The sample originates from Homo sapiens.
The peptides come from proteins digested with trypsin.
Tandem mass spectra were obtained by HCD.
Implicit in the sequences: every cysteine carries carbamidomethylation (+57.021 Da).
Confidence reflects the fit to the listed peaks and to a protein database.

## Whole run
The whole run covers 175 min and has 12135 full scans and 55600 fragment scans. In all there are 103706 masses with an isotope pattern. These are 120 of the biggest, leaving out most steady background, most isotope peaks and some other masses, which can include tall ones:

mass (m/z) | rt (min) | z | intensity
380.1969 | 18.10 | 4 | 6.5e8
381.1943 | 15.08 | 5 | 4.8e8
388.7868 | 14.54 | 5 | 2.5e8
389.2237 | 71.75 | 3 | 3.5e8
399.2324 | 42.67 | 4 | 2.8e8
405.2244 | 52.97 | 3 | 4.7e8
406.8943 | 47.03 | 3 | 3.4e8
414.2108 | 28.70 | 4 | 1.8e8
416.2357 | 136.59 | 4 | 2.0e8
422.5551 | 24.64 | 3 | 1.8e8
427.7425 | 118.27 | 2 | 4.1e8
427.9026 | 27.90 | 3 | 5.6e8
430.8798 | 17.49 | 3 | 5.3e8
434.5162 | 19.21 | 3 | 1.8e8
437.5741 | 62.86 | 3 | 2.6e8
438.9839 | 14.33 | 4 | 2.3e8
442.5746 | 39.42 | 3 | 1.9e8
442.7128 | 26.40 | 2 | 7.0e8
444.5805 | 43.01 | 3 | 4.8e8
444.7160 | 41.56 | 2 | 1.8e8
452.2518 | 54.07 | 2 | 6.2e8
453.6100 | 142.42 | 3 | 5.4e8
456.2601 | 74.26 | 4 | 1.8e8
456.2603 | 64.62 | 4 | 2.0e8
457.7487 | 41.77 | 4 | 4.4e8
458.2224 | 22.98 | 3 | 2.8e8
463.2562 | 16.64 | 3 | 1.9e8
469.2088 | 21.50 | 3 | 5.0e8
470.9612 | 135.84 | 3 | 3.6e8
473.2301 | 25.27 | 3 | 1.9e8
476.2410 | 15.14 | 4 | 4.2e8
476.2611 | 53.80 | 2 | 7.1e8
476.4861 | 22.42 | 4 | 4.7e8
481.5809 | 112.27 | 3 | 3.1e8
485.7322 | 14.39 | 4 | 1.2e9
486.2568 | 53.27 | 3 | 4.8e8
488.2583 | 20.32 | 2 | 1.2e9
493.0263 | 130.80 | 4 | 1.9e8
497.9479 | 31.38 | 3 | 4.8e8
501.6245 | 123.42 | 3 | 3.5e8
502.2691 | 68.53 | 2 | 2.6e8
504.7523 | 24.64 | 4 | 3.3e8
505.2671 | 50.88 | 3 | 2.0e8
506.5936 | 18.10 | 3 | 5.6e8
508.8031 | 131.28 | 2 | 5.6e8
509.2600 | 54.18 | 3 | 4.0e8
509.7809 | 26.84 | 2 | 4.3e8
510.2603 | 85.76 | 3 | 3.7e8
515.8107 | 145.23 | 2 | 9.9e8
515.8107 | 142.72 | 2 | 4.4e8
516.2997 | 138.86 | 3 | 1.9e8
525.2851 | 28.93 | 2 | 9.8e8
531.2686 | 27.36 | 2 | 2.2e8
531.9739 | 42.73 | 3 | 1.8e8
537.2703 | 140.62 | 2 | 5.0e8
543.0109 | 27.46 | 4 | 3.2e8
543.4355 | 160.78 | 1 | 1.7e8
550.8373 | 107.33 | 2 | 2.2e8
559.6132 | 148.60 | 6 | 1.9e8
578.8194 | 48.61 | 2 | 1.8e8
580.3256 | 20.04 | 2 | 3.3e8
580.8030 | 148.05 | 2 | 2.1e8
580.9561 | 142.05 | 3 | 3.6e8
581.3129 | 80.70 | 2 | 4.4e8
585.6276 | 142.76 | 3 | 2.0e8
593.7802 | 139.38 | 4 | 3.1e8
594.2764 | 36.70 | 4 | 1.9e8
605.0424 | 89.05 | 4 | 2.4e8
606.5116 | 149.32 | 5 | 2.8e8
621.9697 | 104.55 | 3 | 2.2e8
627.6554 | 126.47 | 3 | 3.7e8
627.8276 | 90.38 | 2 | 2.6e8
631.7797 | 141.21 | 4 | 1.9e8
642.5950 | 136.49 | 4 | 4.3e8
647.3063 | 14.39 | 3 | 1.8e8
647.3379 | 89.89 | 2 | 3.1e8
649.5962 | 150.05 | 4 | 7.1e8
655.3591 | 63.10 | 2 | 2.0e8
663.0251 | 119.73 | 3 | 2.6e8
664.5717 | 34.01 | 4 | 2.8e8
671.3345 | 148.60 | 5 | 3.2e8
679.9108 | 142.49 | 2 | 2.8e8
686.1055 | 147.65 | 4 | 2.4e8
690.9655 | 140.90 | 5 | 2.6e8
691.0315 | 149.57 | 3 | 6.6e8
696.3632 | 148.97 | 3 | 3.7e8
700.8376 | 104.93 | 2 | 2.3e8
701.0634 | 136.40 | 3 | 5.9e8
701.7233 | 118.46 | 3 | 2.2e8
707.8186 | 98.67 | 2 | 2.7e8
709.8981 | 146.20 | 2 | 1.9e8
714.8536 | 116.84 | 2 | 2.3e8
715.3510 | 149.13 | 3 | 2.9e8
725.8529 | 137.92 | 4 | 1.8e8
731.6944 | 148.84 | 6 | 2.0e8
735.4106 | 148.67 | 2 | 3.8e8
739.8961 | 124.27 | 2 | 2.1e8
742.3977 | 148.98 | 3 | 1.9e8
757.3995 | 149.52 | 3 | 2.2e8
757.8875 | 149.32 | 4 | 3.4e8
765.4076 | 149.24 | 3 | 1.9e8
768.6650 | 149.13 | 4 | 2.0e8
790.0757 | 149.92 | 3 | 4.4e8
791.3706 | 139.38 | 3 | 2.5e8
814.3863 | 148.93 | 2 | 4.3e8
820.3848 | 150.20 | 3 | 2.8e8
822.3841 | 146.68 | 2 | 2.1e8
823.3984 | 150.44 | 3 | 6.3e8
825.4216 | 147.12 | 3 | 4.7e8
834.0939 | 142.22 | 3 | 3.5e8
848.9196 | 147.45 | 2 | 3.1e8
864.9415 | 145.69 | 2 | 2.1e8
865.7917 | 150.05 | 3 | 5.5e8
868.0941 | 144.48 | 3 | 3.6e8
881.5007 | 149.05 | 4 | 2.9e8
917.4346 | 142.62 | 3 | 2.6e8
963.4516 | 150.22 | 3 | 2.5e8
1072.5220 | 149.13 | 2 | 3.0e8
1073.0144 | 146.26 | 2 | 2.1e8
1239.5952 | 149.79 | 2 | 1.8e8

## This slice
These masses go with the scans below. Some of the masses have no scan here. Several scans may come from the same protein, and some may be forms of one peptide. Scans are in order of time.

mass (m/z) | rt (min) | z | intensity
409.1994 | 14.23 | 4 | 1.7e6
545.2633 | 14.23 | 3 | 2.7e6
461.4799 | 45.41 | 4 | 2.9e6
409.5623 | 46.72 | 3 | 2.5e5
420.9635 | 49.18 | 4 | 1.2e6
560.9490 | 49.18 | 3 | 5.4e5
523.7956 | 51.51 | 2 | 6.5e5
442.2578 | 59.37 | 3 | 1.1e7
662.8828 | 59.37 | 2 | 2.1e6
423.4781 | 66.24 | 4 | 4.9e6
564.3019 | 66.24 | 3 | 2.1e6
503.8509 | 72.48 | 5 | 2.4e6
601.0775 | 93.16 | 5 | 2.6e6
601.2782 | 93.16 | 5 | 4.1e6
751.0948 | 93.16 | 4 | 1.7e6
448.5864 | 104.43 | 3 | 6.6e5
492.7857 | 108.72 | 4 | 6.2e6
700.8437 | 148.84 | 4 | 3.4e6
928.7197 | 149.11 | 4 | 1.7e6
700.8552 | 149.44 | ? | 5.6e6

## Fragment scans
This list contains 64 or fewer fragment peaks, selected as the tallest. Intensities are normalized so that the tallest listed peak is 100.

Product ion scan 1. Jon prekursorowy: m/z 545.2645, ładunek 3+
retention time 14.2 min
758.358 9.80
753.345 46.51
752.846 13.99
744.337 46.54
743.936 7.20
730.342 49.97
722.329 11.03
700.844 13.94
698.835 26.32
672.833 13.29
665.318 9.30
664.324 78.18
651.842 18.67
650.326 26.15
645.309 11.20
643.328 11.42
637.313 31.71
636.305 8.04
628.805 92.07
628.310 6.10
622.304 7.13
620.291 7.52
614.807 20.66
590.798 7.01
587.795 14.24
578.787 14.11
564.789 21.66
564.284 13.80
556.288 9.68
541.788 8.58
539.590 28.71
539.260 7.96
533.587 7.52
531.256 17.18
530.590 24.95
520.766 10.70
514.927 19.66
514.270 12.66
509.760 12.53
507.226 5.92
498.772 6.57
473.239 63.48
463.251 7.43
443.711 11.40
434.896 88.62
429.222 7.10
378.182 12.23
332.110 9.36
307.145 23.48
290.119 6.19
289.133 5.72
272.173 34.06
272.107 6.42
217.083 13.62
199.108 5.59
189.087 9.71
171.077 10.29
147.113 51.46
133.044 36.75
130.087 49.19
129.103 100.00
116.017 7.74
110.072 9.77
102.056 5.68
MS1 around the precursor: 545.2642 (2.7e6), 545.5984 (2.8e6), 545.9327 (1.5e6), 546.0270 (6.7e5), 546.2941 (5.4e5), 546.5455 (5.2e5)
Shortlist: {"TDDQRNRLQEACK": "99%"}
Source protein: cAMP-dependent protein kinase type II-beta regulatory subunit (PRKAR2B, P31323)
Interpreted peaks: {"immonium E": 102.056, "y1-H2O": 129.103, "y1-NH3": 130.087, "immonium C(cam)": 133.044, "y1": 147.113, "a2": 189.087, "b2": 217.083, "y2-H2O": 289.133, "y2-NH3": 290.119, "y2": 307.145, "b3": 332.110, "y3": 378.182, "y10^3+": 434.896, "b7^2+": 443.711, "y11^3+": 473.239, "y4": 507.226, "y8^2+": 509.760, "parent-H2O^3+": 539.260, "parent-NH3^3+": 539.590, "b9^2+": 564.284, "b10-NH3^2+": 620.291, "b10^2+": 628.805, "y10-NH3^2+": 643.328, "y10^2+": 651.842, "b11^2+": 664.324, "y11-NH3^2+": 700.844, "b12^2+": 744.337, "y12-NH3^2+": 758.358}

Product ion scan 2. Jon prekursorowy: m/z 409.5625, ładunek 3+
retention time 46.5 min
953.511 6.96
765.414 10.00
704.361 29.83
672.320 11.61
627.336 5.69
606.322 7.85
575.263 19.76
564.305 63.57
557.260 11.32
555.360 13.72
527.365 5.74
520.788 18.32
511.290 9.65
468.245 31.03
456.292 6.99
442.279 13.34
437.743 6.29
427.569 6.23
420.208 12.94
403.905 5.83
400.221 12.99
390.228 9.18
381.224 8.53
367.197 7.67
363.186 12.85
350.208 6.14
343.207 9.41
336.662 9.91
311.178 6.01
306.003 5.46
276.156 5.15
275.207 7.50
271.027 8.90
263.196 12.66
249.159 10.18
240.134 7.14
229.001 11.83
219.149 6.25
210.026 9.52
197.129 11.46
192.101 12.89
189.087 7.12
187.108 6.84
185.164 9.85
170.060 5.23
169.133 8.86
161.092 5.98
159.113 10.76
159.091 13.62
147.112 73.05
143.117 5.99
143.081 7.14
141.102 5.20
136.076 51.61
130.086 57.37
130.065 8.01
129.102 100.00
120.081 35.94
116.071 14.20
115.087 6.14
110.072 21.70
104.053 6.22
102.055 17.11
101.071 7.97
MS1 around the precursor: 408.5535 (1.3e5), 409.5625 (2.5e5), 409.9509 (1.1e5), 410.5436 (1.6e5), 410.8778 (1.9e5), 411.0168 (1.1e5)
Shortlist: {"VSVRIPPDSEK": "99%"}
Source protein: Vigilin (HDLBP, Q00341)
Interpreted peaks: {"immonium E": 102.055, "y1-H2O": 129.102, "y1-NH3": 130.086, "y1": 147.112, "a2": 159.113, "b2": 187.108, "y2": 276.156, "y6^2+": 336.662, "int SVR": 343.207, "y3": 363.186, "b4": 442.279, "int SVRI": 456.292, "y9^2+": 520.788, "a5": 527.365, "b5": 555.360, "y5-H2O": 557.260, "y10^2+": 564.305, "y5": 575.263, "y6": 672.320}

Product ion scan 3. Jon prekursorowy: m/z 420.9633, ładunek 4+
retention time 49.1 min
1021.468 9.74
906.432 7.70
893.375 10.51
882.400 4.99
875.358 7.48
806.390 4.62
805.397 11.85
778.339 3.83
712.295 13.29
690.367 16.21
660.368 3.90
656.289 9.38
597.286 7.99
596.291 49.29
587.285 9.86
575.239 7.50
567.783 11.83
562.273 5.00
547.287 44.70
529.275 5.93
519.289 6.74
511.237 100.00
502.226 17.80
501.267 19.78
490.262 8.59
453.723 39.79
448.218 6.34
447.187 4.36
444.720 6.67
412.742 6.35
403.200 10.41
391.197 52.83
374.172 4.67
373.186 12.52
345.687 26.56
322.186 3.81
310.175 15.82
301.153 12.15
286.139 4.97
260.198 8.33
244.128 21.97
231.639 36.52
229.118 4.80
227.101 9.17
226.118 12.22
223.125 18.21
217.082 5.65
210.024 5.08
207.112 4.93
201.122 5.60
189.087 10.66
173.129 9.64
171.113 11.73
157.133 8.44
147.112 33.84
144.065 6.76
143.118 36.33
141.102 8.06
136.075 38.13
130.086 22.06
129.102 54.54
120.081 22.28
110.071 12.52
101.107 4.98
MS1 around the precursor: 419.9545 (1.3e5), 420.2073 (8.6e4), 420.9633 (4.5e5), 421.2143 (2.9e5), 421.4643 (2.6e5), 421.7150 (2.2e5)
Shortlist: {"KDFVGLDTDSRHYK": "99%"}
Source protein: Trafficking protein particle complex subunit 9 (TRAPPC9, Q96Q05)
Interpreted peaks: {"a1": 101.107, "immonium H": 110.071, "immonium F": 120.081, "y1-H2O": 129.102, "y1-NH3": 130.086, "immonium Y": 136.075, "int GL-CO": 143.118, "y1": 147.112, "int GL": 171.113, "int DT-CO": 189.087, "int LD-CO": 201.122, "int DT": 217.082, "b2-H2O": 226.118, "b2-NH3": 227.101, "int LD": 229.118, "b2": 244.128, "int GLD": 286.139, "y2": 310.175, "y5^2+": 345.687, "b3-H2O": 373.186, "b3-NH3": 374.172, "b3": 391.197, "y6^2+": 403.200, "y7-H2O^2+": 444.720, "y7^2+": 453.723, "b4": 490.262, "y8^2+": 511.237, "a5": 519.289, "b5-H2O": 529.275, "b5": 547.287, "y9^2+": 567.783, "y10-H2O^2+": 587.285, "y10^2+": 596.291, "b6": 660.368, "y5": 690.367, "y6": 805.397, "y8": 1021.468}

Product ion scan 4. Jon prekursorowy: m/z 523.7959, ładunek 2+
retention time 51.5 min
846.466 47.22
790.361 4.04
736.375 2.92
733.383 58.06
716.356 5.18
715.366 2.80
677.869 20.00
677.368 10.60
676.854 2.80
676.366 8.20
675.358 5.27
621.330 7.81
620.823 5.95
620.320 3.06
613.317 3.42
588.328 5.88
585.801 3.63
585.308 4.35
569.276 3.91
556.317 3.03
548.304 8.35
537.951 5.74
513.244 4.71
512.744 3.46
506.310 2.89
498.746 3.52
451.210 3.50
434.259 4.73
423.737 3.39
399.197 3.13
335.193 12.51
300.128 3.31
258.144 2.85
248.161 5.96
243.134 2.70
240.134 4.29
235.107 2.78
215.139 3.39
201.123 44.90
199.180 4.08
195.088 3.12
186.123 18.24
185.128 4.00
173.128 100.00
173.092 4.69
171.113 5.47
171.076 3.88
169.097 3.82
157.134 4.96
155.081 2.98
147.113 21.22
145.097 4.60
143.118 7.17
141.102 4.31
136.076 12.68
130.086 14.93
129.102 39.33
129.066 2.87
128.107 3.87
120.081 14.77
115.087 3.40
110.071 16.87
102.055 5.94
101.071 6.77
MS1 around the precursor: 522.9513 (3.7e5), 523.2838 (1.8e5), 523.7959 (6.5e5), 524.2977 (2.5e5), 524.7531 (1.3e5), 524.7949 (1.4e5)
Shortlist: {"SLLGQNVSTK": "99%"}
Source protein: Trafficking protein particle complex subunit 9 (TRAPPC9, Q96Q05)
Interpreted peaks: {"immonium Q": 101.071, "y1-H2O": 129.102, "y1-NH3": 130.086, "int LG-CO": 143.118, "y1": 147.113, "int LG": 171.113, "a2": 173.128, "b2": 201.123, "y2": 248.161, "int GQN": 300.128, "y3": 335.193, "int GQNV": 399.197, "y8^2+": 423.737, "y4": 434.259, "y5": 548.304, "y6": 676.366, "y7-H2O": 715.366, "y7-NH3": 716.356, "y7": 733.383, "y8": 846.466}

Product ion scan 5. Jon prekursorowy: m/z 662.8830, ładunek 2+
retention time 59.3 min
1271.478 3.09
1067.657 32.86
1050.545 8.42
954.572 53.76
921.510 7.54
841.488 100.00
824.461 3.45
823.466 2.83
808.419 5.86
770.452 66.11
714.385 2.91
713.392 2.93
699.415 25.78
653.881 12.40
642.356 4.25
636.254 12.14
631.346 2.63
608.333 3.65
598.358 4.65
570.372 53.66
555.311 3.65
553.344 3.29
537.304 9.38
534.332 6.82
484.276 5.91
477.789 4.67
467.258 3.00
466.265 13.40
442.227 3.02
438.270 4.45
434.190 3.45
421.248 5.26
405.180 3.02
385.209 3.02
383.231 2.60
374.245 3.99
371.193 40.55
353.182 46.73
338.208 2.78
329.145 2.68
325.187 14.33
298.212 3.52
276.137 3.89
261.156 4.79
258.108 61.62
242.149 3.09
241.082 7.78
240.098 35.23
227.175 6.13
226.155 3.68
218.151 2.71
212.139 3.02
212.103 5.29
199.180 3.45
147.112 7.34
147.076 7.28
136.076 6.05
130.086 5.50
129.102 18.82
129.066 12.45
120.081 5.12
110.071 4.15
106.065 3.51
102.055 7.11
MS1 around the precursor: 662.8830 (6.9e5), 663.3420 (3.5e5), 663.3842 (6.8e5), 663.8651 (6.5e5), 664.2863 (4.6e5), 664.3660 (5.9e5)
Shortlist: {"EQLLAAEPVRAK": "99%"}
Source protein: UBX domain-containing protein 6 (UBXN6, Q9BZV1)
Interpreted peaks: {"a1": 102.055, "y1-H2O": 129.102, "y1-NH3": 130.086, "y1": 147.112, "int LL-CO": 199.180, "y2": 218.151, "int LL": 227.175, "b2-H2O": 240.098, "b2-NH3": 241.082, "int QL": 242.149, "b2": 258.108, "int LLA": 298.212, "b3-H2O": 353.182, "b3": 371.193, "int LAAE": 385.209, "y8^2+": 421.248, "b4-H2O": 466.265, "y9^2+": 477.789, "b4": 484.276, "y10^2+": 534.332, "b5-H2O": 537.304, "y5-NH3": 553.344, "b5": 555.311, "y5": 570.372, "y11^2+": 598.358, "parent-H2O^2+": 653.881, "y6": 699.415, "y7": 770.452, "y8-NH3": 824.461, "y8": 841.488, "y9": 954.572, "y10": 1067.657}

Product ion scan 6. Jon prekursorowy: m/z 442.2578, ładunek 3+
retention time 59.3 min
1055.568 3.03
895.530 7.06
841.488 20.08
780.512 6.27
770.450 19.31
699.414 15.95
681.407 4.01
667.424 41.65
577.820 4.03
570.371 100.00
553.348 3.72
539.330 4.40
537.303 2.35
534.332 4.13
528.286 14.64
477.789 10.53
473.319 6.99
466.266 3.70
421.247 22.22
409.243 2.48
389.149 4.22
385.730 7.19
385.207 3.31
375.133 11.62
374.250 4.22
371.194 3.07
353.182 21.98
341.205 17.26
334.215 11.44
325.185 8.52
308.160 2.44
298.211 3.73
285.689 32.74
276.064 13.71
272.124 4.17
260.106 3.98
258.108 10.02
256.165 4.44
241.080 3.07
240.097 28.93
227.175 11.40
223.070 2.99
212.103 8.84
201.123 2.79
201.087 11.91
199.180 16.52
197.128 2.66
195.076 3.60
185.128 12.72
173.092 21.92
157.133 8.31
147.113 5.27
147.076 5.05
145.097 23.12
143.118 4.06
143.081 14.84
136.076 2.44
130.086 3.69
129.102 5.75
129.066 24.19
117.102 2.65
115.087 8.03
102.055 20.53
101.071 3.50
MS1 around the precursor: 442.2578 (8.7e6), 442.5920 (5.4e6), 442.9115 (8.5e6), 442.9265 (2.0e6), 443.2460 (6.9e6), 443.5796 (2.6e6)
Same neutral mass as scan 5, in a different charge state and at about the same time. Shared peaks include scan 5's y1, y5, y6, y7, y8, y8^2+, y9^2+ and y10^2+.
Shortlist: {"EQLLAAEPVRAK": "99%"}
Source protein: UBX domain-containing protein 6 (UBXN6, Q9BZV1)
Interpreted peaks: {"immonium Q": 101.071, "a1": 102.055, "int AA-CO": 115.087, "y1-H2O": 129.102, "y1-NH3": 130.086, "int AA": 143.081, "y1": 147.113, "int LA-CO": 157.133, "int LA": 185.128, "int PV": 197.128, "int LL-CO": 199.180, "int AE": 201.087, "y2-NH3": 201.123, "int LL": 227.175, "b2-H2O": 240.097, "b2-NH3": 241.080, "int LAA": 256.165, "b2": 258.108, "int AAE": 272.124, "y5^2+": 285.689, "int LLA": 298.211, "y6-H2O^2+": 341.205, "b3-H2O": 353.182, "b3": 371.194, "y3": 374.250, "int LAAE": 385.207, "y7^2+": 385.730, "y8^2+": 421.247, "b4-H2O": 466.266, "y4": 473.319, "y9^2+": 477.789, "y10^2+": 534.332, "b5-H2O": 537.303, "y5-NH3": 553.348, "y5": 570.371, "y6-H2O": 681.407, "y6": 699.414, "y7": 770.450, "y8": 841.488}
Likely interfering peptide: TAVCDIPPRGLK (3+), giving b2 173.092, y6 667.424, y7 780.512, y8 895.530, y9 1055.568

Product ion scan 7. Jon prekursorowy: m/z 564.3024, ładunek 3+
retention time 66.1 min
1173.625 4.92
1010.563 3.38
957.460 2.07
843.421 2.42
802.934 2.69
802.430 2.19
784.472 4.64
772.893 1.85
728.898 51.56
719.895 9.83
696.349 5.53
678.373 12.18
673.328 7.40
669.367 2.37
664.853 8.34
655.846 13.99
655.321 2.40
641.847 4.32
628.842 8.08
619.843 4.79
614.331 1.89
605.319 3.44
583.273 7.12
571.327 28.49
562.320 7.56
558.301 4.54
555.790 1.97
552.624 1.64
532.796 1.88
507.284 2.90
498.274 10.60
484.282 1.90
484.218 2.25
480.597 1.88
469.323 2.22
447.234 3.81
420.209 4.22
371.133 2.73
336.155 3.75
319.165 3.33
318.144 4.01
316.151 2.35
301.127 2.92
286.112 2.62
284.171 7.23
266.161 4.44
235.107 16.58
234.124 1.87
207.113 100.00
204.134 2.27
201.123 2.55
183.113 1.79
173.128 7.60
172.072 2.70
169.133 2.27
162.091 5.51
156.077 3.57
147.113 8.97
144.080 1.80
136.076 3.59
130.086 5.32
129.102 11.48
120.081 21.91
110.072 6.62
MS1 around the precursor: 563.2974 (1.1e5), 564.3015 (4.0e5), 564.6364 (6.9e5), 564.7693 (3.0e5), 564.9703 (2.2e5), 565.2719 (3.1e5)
Shortlist: {"SFTVDIRAKPEYHK": "99%"}
Source protein: Vigilin (HDLBP, Q00341)
Interpreted peaks: {"immonium H": 110.072, "immonium F": 120.081, "y1-H2O": 129.102, "y1-NH3": 130.086, "immonium Y": 136.076, "y1": 147.113, "int TV-CO": 173.128, "int TV-H2O": 183.113, "int TV": 201.123, "a2": 207.113, "b2": 235.107, "y2-H2O": 266.161, "y2": 284.171, "int YH": 301.127, "int TVD": 316.151, "b3-H2O": 318.144, "b3": 336.155, "y3": 447.234, "int IRAK": 469.323, "parent-H2O^3+": 558.301, "y9-H2O^2+": 562.320, "y9^2+": 571.327, "y10^2+": 628.842, "y5-H2O": 655.321, "y11-H2O^2+": 669.367, "y5": 673.328, "y11^2+": 678.373, "y12-H2O^2+": 719.895, "y12^2+": 728.898, "b13^2+": 772.893, "y13^2+": 802.430, "y13^2+ 13C": 802.934}

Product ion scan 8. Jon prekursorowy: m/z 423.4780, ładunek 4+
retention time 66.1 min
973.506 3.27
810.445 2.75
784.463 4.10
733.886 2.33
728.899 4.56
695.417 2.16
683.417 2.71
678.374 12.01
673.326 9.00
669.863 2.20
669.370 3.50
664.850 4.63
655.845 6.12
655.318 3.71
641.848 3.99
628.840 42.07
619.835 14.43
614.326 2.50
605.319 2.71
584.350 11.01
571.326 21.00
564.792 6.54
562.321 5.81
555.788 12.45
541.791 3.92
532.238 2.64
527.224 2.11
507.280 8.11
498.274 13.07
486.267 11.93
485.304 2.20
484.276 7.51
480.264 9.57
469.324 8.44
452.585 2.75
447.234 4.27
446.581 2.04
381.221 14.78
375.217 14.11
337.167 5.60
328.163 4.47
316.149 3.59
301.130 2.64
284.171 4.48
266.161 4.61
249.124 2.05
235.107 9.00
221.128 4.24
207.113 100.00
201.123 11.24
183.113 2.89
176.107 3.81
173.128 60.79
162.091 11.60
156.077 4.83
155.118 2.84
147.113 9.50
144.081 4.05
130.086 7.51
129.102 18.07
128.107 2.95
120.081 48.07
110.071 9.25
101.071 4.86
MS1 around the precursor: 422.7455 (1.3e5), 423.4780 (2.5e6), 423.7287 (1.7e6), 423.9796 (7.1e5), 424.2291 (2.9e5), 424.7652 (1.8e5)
The same neutral mass as scan 7, in a different charge state and at about the same time. Shared peaks include that scan's y1, y2, y3, y5, y9^2+, y10^2+, y11^2+ and y12^2+.
Shortlist: {"SFTVDIRAKPEYHK": "99%"}
Source protein: Vigilin (HDLBP, Q00341)
Interpreted peaks: {"immonium H": 110.071, "immonium F": 120.081, "y1-H2O": 129.102, "y1-NH3": 130.086, "y1": 147.113, "int TV-CO": 173.128, "int TV-H2O": 183.113, "int TV": 201.123, "a2": 207.113, "int FT-CO": 221.128, "b2": 235.107, "int FT": 249.124, "y2-H2O": 266.161, "y2": 284.171, "int YH": 301.130, "int TVD": 316.149, "y5-H2O^2+": 328.163, "y5^2+": 337.167, "y9^3+": 381.221, "y3": 447.234, "y11^3+": 452.585, "int IRAK": 469.324, "y12^3+": 486.267, "int PEYH": 527.224, "b5-H2O": 532.238, "y9-H2O^2+": 562.321, "y9^2+": 571.326, "b11-NH3^2+": 614.326, "y10-H2O^2+": 619.835, "y10^2+": 628.840, "y5-H2O": 655.318, "y11-H2O^2+": 669.370, "y11-NH3^2+": 669.863, "y5": 673.326, "y11^2+": 678.374, "y12^2+": 728.899}

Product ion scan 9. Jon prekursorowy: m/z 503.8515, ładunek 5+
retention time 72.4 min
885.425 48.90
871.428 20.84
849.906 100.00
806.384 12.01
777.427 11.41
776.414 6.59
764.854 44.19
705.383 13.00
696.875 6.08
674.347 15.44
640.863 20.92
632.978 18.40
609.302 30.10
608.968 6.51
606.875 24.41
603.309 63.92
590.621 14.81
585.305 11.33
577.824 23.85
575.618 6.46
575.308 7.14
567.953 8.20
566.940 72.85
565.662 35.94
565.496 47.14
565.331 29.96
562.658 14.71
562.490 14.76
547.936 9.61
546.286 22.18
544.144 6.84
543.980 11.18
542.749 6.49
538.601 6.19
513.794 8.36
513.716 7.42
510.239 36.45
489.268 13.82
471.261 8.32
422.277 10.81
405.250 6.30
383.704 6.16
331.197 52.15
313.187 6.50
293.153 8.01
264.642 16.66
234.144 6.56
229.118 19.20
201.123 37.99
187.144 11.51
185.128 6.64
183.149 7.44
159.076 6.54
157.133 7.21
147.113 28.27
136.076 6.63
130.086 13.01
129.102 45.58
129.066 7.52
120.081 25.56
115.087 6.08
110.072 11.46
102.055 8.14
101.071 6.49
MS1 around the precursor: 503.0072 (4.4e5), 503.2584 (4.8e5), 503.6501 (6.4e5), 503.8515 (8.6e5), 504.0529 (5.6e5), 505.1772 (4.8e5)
Shortlist: {"GTARFGHEGRTWGDLGAAAGGGTPSK with an M+1 precursor": "90%"}
Source protein: cAMP-dependent protein kinase type II-beta regulatory subunit (PRKAR2B, P31323)
Interpreted peaks: {"int GA-CO": 101.071, "immonium E": 102.055, "immonium H": 110.072, "immonium F": 120.081, "int GA": 129.066, "y1-H2O": 129.102, "y1-NH3": 130.086, "y1": 147.113, "b2": 159.076, "int DL-CO": 201.123, "int DL": 229.118, "y2": 234.144, "y6-H2O^2+": 264.642, "y7-H2O^2+": 293.153, "y3-H2O": 313.187, "y3": 331.197, "y5": 489.268, "b14^3+": 510.239, "y6": 546.286, "b15^3+": 547.936, "b16^3+": 566.940, "b17^3+": 590.621, "y7": 603.309, "y8": 674.347, "b14^2+": 764.854, "b16^2+": 849.906, "b17^2+": 885.425}

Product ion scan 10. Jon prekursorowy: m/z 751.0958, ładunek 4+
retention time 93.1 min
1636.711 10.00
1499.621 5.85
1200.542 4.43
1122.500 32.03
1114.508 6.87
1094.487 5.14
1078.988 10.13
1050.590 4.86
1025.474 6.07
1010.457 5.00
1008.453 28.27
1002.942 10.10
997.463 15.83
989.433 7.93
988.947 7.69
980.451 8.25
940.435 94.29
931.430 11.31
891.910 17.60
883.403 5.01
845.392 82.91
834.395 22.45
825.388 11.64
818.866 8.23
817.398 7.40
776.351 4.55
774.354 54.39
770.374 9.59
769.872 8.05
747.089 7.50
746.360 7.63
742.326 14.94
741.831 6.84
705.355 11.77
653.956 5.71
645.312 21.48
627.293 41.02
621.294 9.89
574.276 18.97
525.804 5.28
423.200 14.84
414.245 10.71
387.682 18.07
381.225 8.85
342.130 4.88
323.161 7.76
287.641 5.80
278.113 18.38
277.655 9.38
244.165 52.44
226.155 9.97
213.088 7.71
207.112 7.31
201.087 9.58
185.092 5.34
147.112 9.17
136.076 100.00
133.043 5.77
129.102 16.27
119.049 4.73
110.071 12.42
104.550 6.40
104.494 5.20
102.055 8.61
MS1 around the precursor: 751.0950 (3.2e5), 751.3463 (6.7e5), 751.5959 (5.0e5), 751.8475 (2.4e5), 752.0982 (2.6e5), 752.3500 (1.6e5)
Shortlist: {"RASVCAEAYNPDEEEDDAESRIIHPK": "99%"}
Source protein: cAMP-dependent protein kinase type II-beta regulatory subunit (PRKAR2B, P31323)
Interpreted peaks: {"immonium E": 102.055, "immonium H": 110.071, "y1-H2O": 129.102, "immonium C(cam)": 133.043, "immonium Y": 136.076, "y1": 147.112, "int PD-CO": 185.092, "int AE": 201.087, "int PD": 213.088, "y2-H2O": 226.155, "y2": 244.165, "int YN": 278.113, "b5^2+": 287.641, "b6^2+": 323.161, "int PDE": 342.130, "y3": 381.225, "b7^2+": 387.682, "b4": 414.245, "b8^2+": 423.200, "y9^2+": 525.804, "b5": 574.276, "y16^3+": 627.293, "b6": 645.312, "y12^2+": 705.355, "a7": 746.360, "y13^2+": 769.872, "y13^2+ 13C": 770.374, "b7": 774.354, "a8": 817.398, "y14-H2O^2+": 825.388, "y14^2+": 834.395, "b8": 845.392, "y15-NH3^2+": 883.403, "y15^2+": 891.910, "y16-H2O^2+": 931.430, "y16^2+": 940.435, "y17-NH3^2+": 988.947, "y17^2+": 997.463, "b9": 1008.453, "y18^2+": 1078.988, "y19^2+": 1114.508, "b10": 1122.500}

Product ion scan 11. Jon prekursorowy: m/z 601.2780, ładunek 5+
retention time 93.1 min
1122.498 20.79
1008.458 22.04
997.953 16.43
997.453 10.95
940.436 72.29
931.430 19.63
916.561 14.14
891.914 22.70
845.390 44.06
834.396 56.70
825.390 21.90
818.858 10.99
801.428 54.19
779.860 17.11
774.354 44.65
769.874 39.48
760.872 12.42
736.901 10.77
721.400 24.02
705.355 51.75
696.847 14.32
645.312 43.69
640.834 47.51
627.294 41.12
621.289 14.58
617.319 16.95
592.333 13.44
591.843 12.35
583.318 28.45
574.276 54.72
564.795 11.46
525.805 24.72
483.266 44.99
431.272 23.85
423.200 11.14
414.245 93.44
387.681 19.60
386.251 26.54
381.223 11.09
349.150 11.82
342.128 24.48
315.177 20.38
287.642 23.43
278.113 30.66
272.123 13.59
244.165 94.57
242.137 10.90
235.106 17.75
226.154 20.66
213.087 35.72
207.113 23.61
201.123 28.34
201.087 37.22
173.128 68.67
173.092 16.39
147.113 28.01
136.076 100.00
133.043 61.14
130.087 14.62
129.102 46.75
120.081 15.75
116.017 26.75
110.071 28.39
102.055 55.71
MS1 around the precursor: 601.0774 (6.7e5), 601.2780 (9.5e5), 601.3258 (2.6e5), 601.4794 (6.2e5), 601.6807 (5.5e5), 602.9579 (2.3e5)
Shortlist: {"RASVCAEAYNPDEEEDDAESRIIHPK with an M+1 precursor": "99%"}
Source protein: cAMP-dependent protein kinase type II-beta regulatory subunit (PRKAR2B, P31323)
Interpreted peaks: {"immonium E": 102.055, "immonium H": 110.071, "y1-H2O": 129.102, "y1-NH3": 130.087, "immonium C(cam)": 133.043, "immonium Y": 136.076, "y1": 147.113, "int AE-CO": 173.092, "int AE": 201.087, "int AY-CO": 207.113, "int PD": 213.087, "y2-H2O": 226.154, "int AY": 235.106, "y2": 244.165, "int AEA": 272.123, "int YN": 278.113, "b5^2+": 287.642, "b3": 315.177, "int PDE": 342.128, "int AYN": 349.150, "y3": 381.223, "a4": 386.251, "b7^2+": 387.681, "b4": 414.245, "b8^2+": 423.200, "y9^2+": 525.805, "b5": 574.276, "y10^2+": 583.318, "a6": 617.319, "y16^3+": 627.294, "y11^2+": 640.834, "b6": 645.312, "y12^2+": 705.355, "y13-H2O^2+": 760.872, "y13^2+": 769.874, "b7": 774.354, "y14-H2O^2+": 825.390, "y14^2+": 834.396, "b8": 845.390, "y15^2+": 891.914, "y16-H2O^2+": 931.430, "y16^2+": 940.436, "y17^2+": 997.453, "y17^2+ 13C": 997.953, "b9": 1008.458, "b10": 1122.498}

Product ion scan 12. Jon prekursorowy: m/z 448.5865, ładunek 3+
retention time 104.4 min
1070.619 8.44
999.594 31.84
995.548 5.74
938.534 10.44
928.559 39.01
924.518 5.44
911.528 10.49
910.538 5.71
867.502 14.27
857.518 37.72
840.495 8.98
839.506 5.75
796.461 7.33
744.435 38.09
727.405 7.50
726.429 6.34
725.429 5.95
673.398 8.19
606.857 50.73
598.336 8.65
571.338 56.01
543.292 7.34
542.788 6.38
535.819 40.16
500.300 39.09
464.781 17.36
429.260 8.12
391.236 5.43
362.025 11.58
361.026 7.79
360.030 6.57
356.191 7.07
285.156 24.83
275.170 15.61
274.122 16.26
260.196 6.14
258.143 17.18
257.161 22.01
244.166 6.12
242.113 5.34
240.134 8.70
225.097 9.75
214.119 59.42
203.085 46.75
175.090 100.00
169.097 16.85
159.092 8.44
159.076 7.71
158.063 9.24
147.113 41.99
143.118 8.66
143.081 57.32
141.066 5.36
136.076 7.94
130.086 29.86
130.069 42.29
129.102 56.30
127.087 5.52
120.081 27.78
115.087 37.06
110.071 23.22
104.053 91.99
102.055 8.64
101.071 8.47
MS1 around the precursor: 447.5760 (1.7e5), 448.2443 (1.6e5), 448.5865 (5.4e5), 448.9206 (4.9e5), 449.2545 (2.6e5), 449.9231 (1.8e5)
Shortlist: {"MAAAAALARLEQK": "99%"}
Source protein: UBX domain-containing protein 6 (UBXN6, Q9BZV1)
Interpreted peaks: {"immonium Q": 101.071, "immonium E": 102.055, "immonium M": 104.053, "int AA-CO": 115.087, "y1-H2O": 129.102, "y1-NH3": 130.086, "int AA": 143.081, "y1": 147.113, "a2": 175.090, "b2": 203.085, "int AAA": 214.119, "y2-H2O": 257.161, "y2-NH3": 258.143, "b3": 274.122, "y2": 275.170, "int AAAA": 285.156, "y7^2+": 429.260, "y8^2+": 464.781, "y9^2+": 500.300, "y10^2+": 535.819, "y11^2+": 571.338, "y12-NH3^2+": 598.336, "y12^2+": 606.857, "y5": 673.398, "y6-H2O": 726.429, "y6-NH3": 727.405, "y6": 744.435, "y7-H2O": 839.506, "y7-NH3": 840.495, "y7": 857.518, "y8-H2O": 910.538, "y8-NH3": 911.528, "y8": 928.559, "y9": 999.594}

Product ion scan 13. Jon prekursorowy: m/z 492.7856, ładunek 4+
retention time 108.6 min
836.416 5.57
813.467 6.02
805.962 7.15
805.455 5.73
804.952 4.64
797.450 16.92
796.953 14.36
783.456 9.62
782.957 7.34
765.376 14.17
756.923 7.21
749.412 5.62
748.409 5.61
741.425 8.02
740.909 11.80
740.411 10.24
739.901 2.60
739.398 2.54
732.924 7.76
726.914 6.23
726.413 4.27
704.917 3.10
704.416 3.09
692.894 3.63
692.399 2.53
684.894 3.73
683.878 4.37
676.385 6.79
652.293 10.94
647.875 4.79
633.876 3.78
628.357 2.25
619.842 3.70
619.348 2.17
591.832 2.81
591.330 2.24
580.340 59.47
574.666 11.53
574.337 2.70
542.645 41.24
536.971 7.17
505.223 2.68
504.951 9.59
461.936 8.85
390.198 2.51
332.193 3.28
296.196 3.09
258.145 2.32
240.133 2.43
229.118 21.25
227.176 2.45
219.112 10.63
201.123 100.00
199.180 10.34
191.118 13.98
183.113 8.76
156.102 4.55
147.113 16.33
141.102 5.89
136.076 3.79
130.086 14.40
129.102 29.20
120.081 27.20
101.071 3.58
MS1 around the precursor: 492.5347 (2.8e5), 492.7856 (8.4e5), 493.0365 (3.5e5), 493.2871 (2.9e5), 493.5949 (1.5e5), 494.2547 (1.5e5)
Shortlist: {"DLIIEQRFHRTIIGQK with an M+1 precursor": "90%"}
Source protein: Vigilin (HDLBP, Q00341)
Interpreted peaks: {"immonium Q": 101.071, "immonium F": 120.081, "y1-H2O": 129.102, "y1-NH3": 130.086, "y1": 147.113, "int LI-CO": 199.180, "a2": 201.123, "int LI": 227.176, "b2": 229.118, "y2-NH3": 258.145, "y3": 332.193, "y11^3+": 461.936, "y12^3+": 504.951, "y13^3+": 542.645, "y14^3+": 580.340, "y11^2+": 692.399, "y11^2+ 13C": 692.894, "y12-NH3^2+": 748.409, "y12^2+": 756.923, "y13-NH3^2+": 804.952, "y13-NH3^2+ 13C": 805.455, "y13-NH3^2+ 13C2": 805.962, "y13^2+": 813.467}

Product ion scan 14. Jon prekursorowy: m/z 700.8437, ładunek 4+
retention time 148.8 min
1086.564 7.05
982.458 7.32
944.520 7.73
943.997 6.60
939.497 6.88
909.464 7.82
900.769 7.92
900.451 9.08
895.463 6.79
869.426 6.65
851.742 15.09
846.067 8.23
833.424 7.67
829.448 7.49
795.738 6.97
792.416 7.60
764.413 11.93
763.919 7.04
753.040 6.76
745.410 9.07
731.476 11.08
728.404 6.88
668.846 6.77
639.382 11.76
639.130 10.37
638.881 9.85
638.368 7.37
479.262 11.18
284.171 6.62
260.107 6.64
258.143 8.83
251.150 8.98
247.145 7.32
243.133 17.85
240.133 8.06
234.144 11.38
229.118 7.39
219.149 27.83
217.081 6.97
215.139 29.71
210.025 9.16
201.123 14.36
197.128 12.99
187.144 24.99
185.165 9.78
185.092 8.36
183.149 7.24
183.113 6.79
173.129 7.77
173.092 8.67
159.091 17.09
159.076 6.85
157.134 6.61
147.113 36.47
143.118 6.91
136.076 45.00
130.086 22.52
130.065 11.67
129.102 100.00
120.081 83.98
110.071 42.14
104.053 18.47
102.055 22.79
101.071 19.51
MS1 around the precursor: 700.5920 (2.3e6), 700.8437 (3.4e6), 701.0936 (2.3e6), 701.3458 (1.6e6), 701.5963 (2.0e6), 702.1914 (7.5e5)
Shortlist: {"VFQERINCLEGTHEFFEAIGFQK with an M+1 precursor": "85%", "something else": "15%"}
Source protein: UBX domain-containing protein 6 (UBXN6, Q9BZV1)
Interpreted peaks: {"immonium Q": 101.071, "immonium E": 102.055, "immonium H": 110.071, "immonium F": 120.081, "y1-H2O": 129.102, "y1-NH3": 130.086, "y1": 147.113, "a2": 219.149, "y4^2+": 240.133, "b2": 247.145, "y2-NH3": 258.143, "y4": 479.262, "y7": 792.416, "y21^3+": 851.742, "y22^3+": 900.769, "y8": 939.497, "y9": 1086.564}

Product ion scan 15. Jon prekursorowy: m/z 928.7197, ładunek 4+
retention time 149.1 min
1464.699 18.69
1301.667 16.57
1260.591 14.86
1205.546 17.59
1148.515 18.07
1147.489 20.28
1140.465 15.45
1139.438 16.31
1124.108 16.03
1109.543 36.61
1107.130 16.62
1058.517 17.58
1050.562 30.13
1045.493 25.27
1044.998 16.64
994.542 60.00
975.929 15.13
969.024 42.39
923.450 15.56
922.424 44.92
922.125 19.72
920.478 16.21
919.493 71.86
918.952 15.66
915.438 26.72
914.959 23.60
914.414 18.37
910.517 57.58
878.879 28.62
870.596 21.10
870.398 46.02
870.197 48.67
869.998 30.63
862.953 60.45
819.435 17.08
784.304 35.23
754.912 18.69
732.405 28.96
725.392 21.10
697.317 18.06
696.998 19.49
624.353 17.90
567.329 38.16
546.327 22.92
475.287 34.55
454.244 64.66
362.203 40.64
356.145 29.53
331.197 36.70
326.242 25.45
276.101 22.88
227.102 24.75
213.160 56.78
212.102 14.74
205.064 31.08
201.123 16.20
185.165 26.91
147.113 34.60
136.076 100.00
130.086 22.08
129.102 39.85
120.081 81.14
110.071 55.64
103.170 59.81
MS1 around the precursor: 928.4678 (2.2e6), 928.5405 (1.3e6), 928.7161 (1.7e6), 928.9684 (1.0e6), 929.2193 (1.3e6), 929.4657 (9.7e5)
Shortlist: {"VLLPAQDQEDPEEFYVLSETTLAQPQSLERHK with an M+1 precursor": "90%"}
Source protein: UBX domain-containing protein 6 (UBXN6, Q9BZV1)
Interpreted peaks: {"immonium H": 110.071, "immonium F": 120.081, "y1-H2O": 129.102, "y1-NH3": 130.086, "immonium Y": 136.076, "y1": 147.113, "a2": 185.165, "b2": 213.160, "b3": 326.242, "int PEE": 356.145, "y13^2+": 754.912, "y14^2+": 819.435, "y15^2+": 862.953, "y16^2+": 919.493, "y17^2+": 969.024, "y8": 994.542, "y18^2+": 1050.562, "b10": 1109.543, "y19^2+": 1124.108, "y22^2+": 1301.667, "b13": 1464.699}

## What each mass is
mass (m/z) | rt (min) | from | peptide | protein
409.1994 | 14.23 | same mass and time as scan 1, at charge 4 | TDDQRNRLQEACK | PRKAR2B
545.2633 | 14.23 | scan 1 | TDDQRNRLQEACK | PRKAR2B
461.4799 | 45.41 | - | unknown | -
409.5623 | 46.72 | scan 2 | VSVRIPPDSEK | HDLBP
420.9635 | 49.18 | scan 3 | KDFVGLDTDSRHYK | TRAPPC9
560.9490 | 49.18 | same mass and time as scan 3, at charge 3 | KDFVGLDTDSRHYK | TRAPPC9
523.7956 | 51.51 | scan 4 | SLLGQNVSTK | TRAPPC9
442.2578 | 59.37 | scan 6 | EQLLAAEPVRAK | UBXN6
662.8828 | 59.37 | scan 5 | EQLLAAEPVRAK | UBXN6
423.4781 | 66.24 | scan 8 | SFTVDIRAKPEYHK | HDLBP
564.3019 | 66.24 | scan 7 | SFTVDIRAKPEYHK | HDLBP
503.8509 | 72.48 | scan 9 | GTARFGHEGRTWGDLGAAAGGGTPSK with an M+1 precursor | PRKAR2B
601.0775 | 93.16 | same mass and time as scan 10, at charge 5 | RASVCAEAYNPDEEEDDAESRIIHPK | PRKAR2B
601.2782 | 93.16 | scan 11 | RASVCAEAYNPDEEEDDAESRIIHPK with an M+1 precursor | PRKAR2B
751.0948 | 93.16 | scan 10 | RASVCAEAYNPDEEEDDAESRIIHPK | PRKAR2B
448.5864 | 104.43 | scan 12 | MAAAAALARLEQK | UBXN6
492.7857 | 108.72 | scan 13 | DLIIEQRFHRTIIGQK with an M+1 precursor | HDLBP
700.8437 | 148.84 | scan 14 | VFQERINCLEGTHEFFEAIGFQK with an M+1 precursor | UBXN6
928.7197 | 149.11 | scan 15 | VLLPAQDQEDPEEFYVLSETTLAQPQSLERHK with an M+1 precursor | UBXN6
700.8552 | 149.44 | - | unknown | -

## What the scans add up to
- Scans 1, 9, 10 and 11: 3 peptides of cAMP-dependent protein kinase type II-beta regulatory subunit (PRKAR2B, P31323). These scans cover residues 47-72 and 112-150 of its 418 residues.
- Scans 2, 7, 8 and 13: 3 peptides of Vigilin (HDLBP, Q00341). These scans cover residues 467-477, 511-526 and 727-740 of its 1268 residues.
- Scans 3 and 4: 2 peptides of Trafficking protein particle complex subunit 9 (TRAPPC9, Q96Q05). These scans cover residues 185-198 and 559-568 of its 1148 residues.
- Scans 5, 6, 12, 14 and 15: 4 peptides of UBX domain-containing protein 6 (UBXN6, Q9BZV1). These scans cover residues 54-66 and 203-269 of its 441 residues.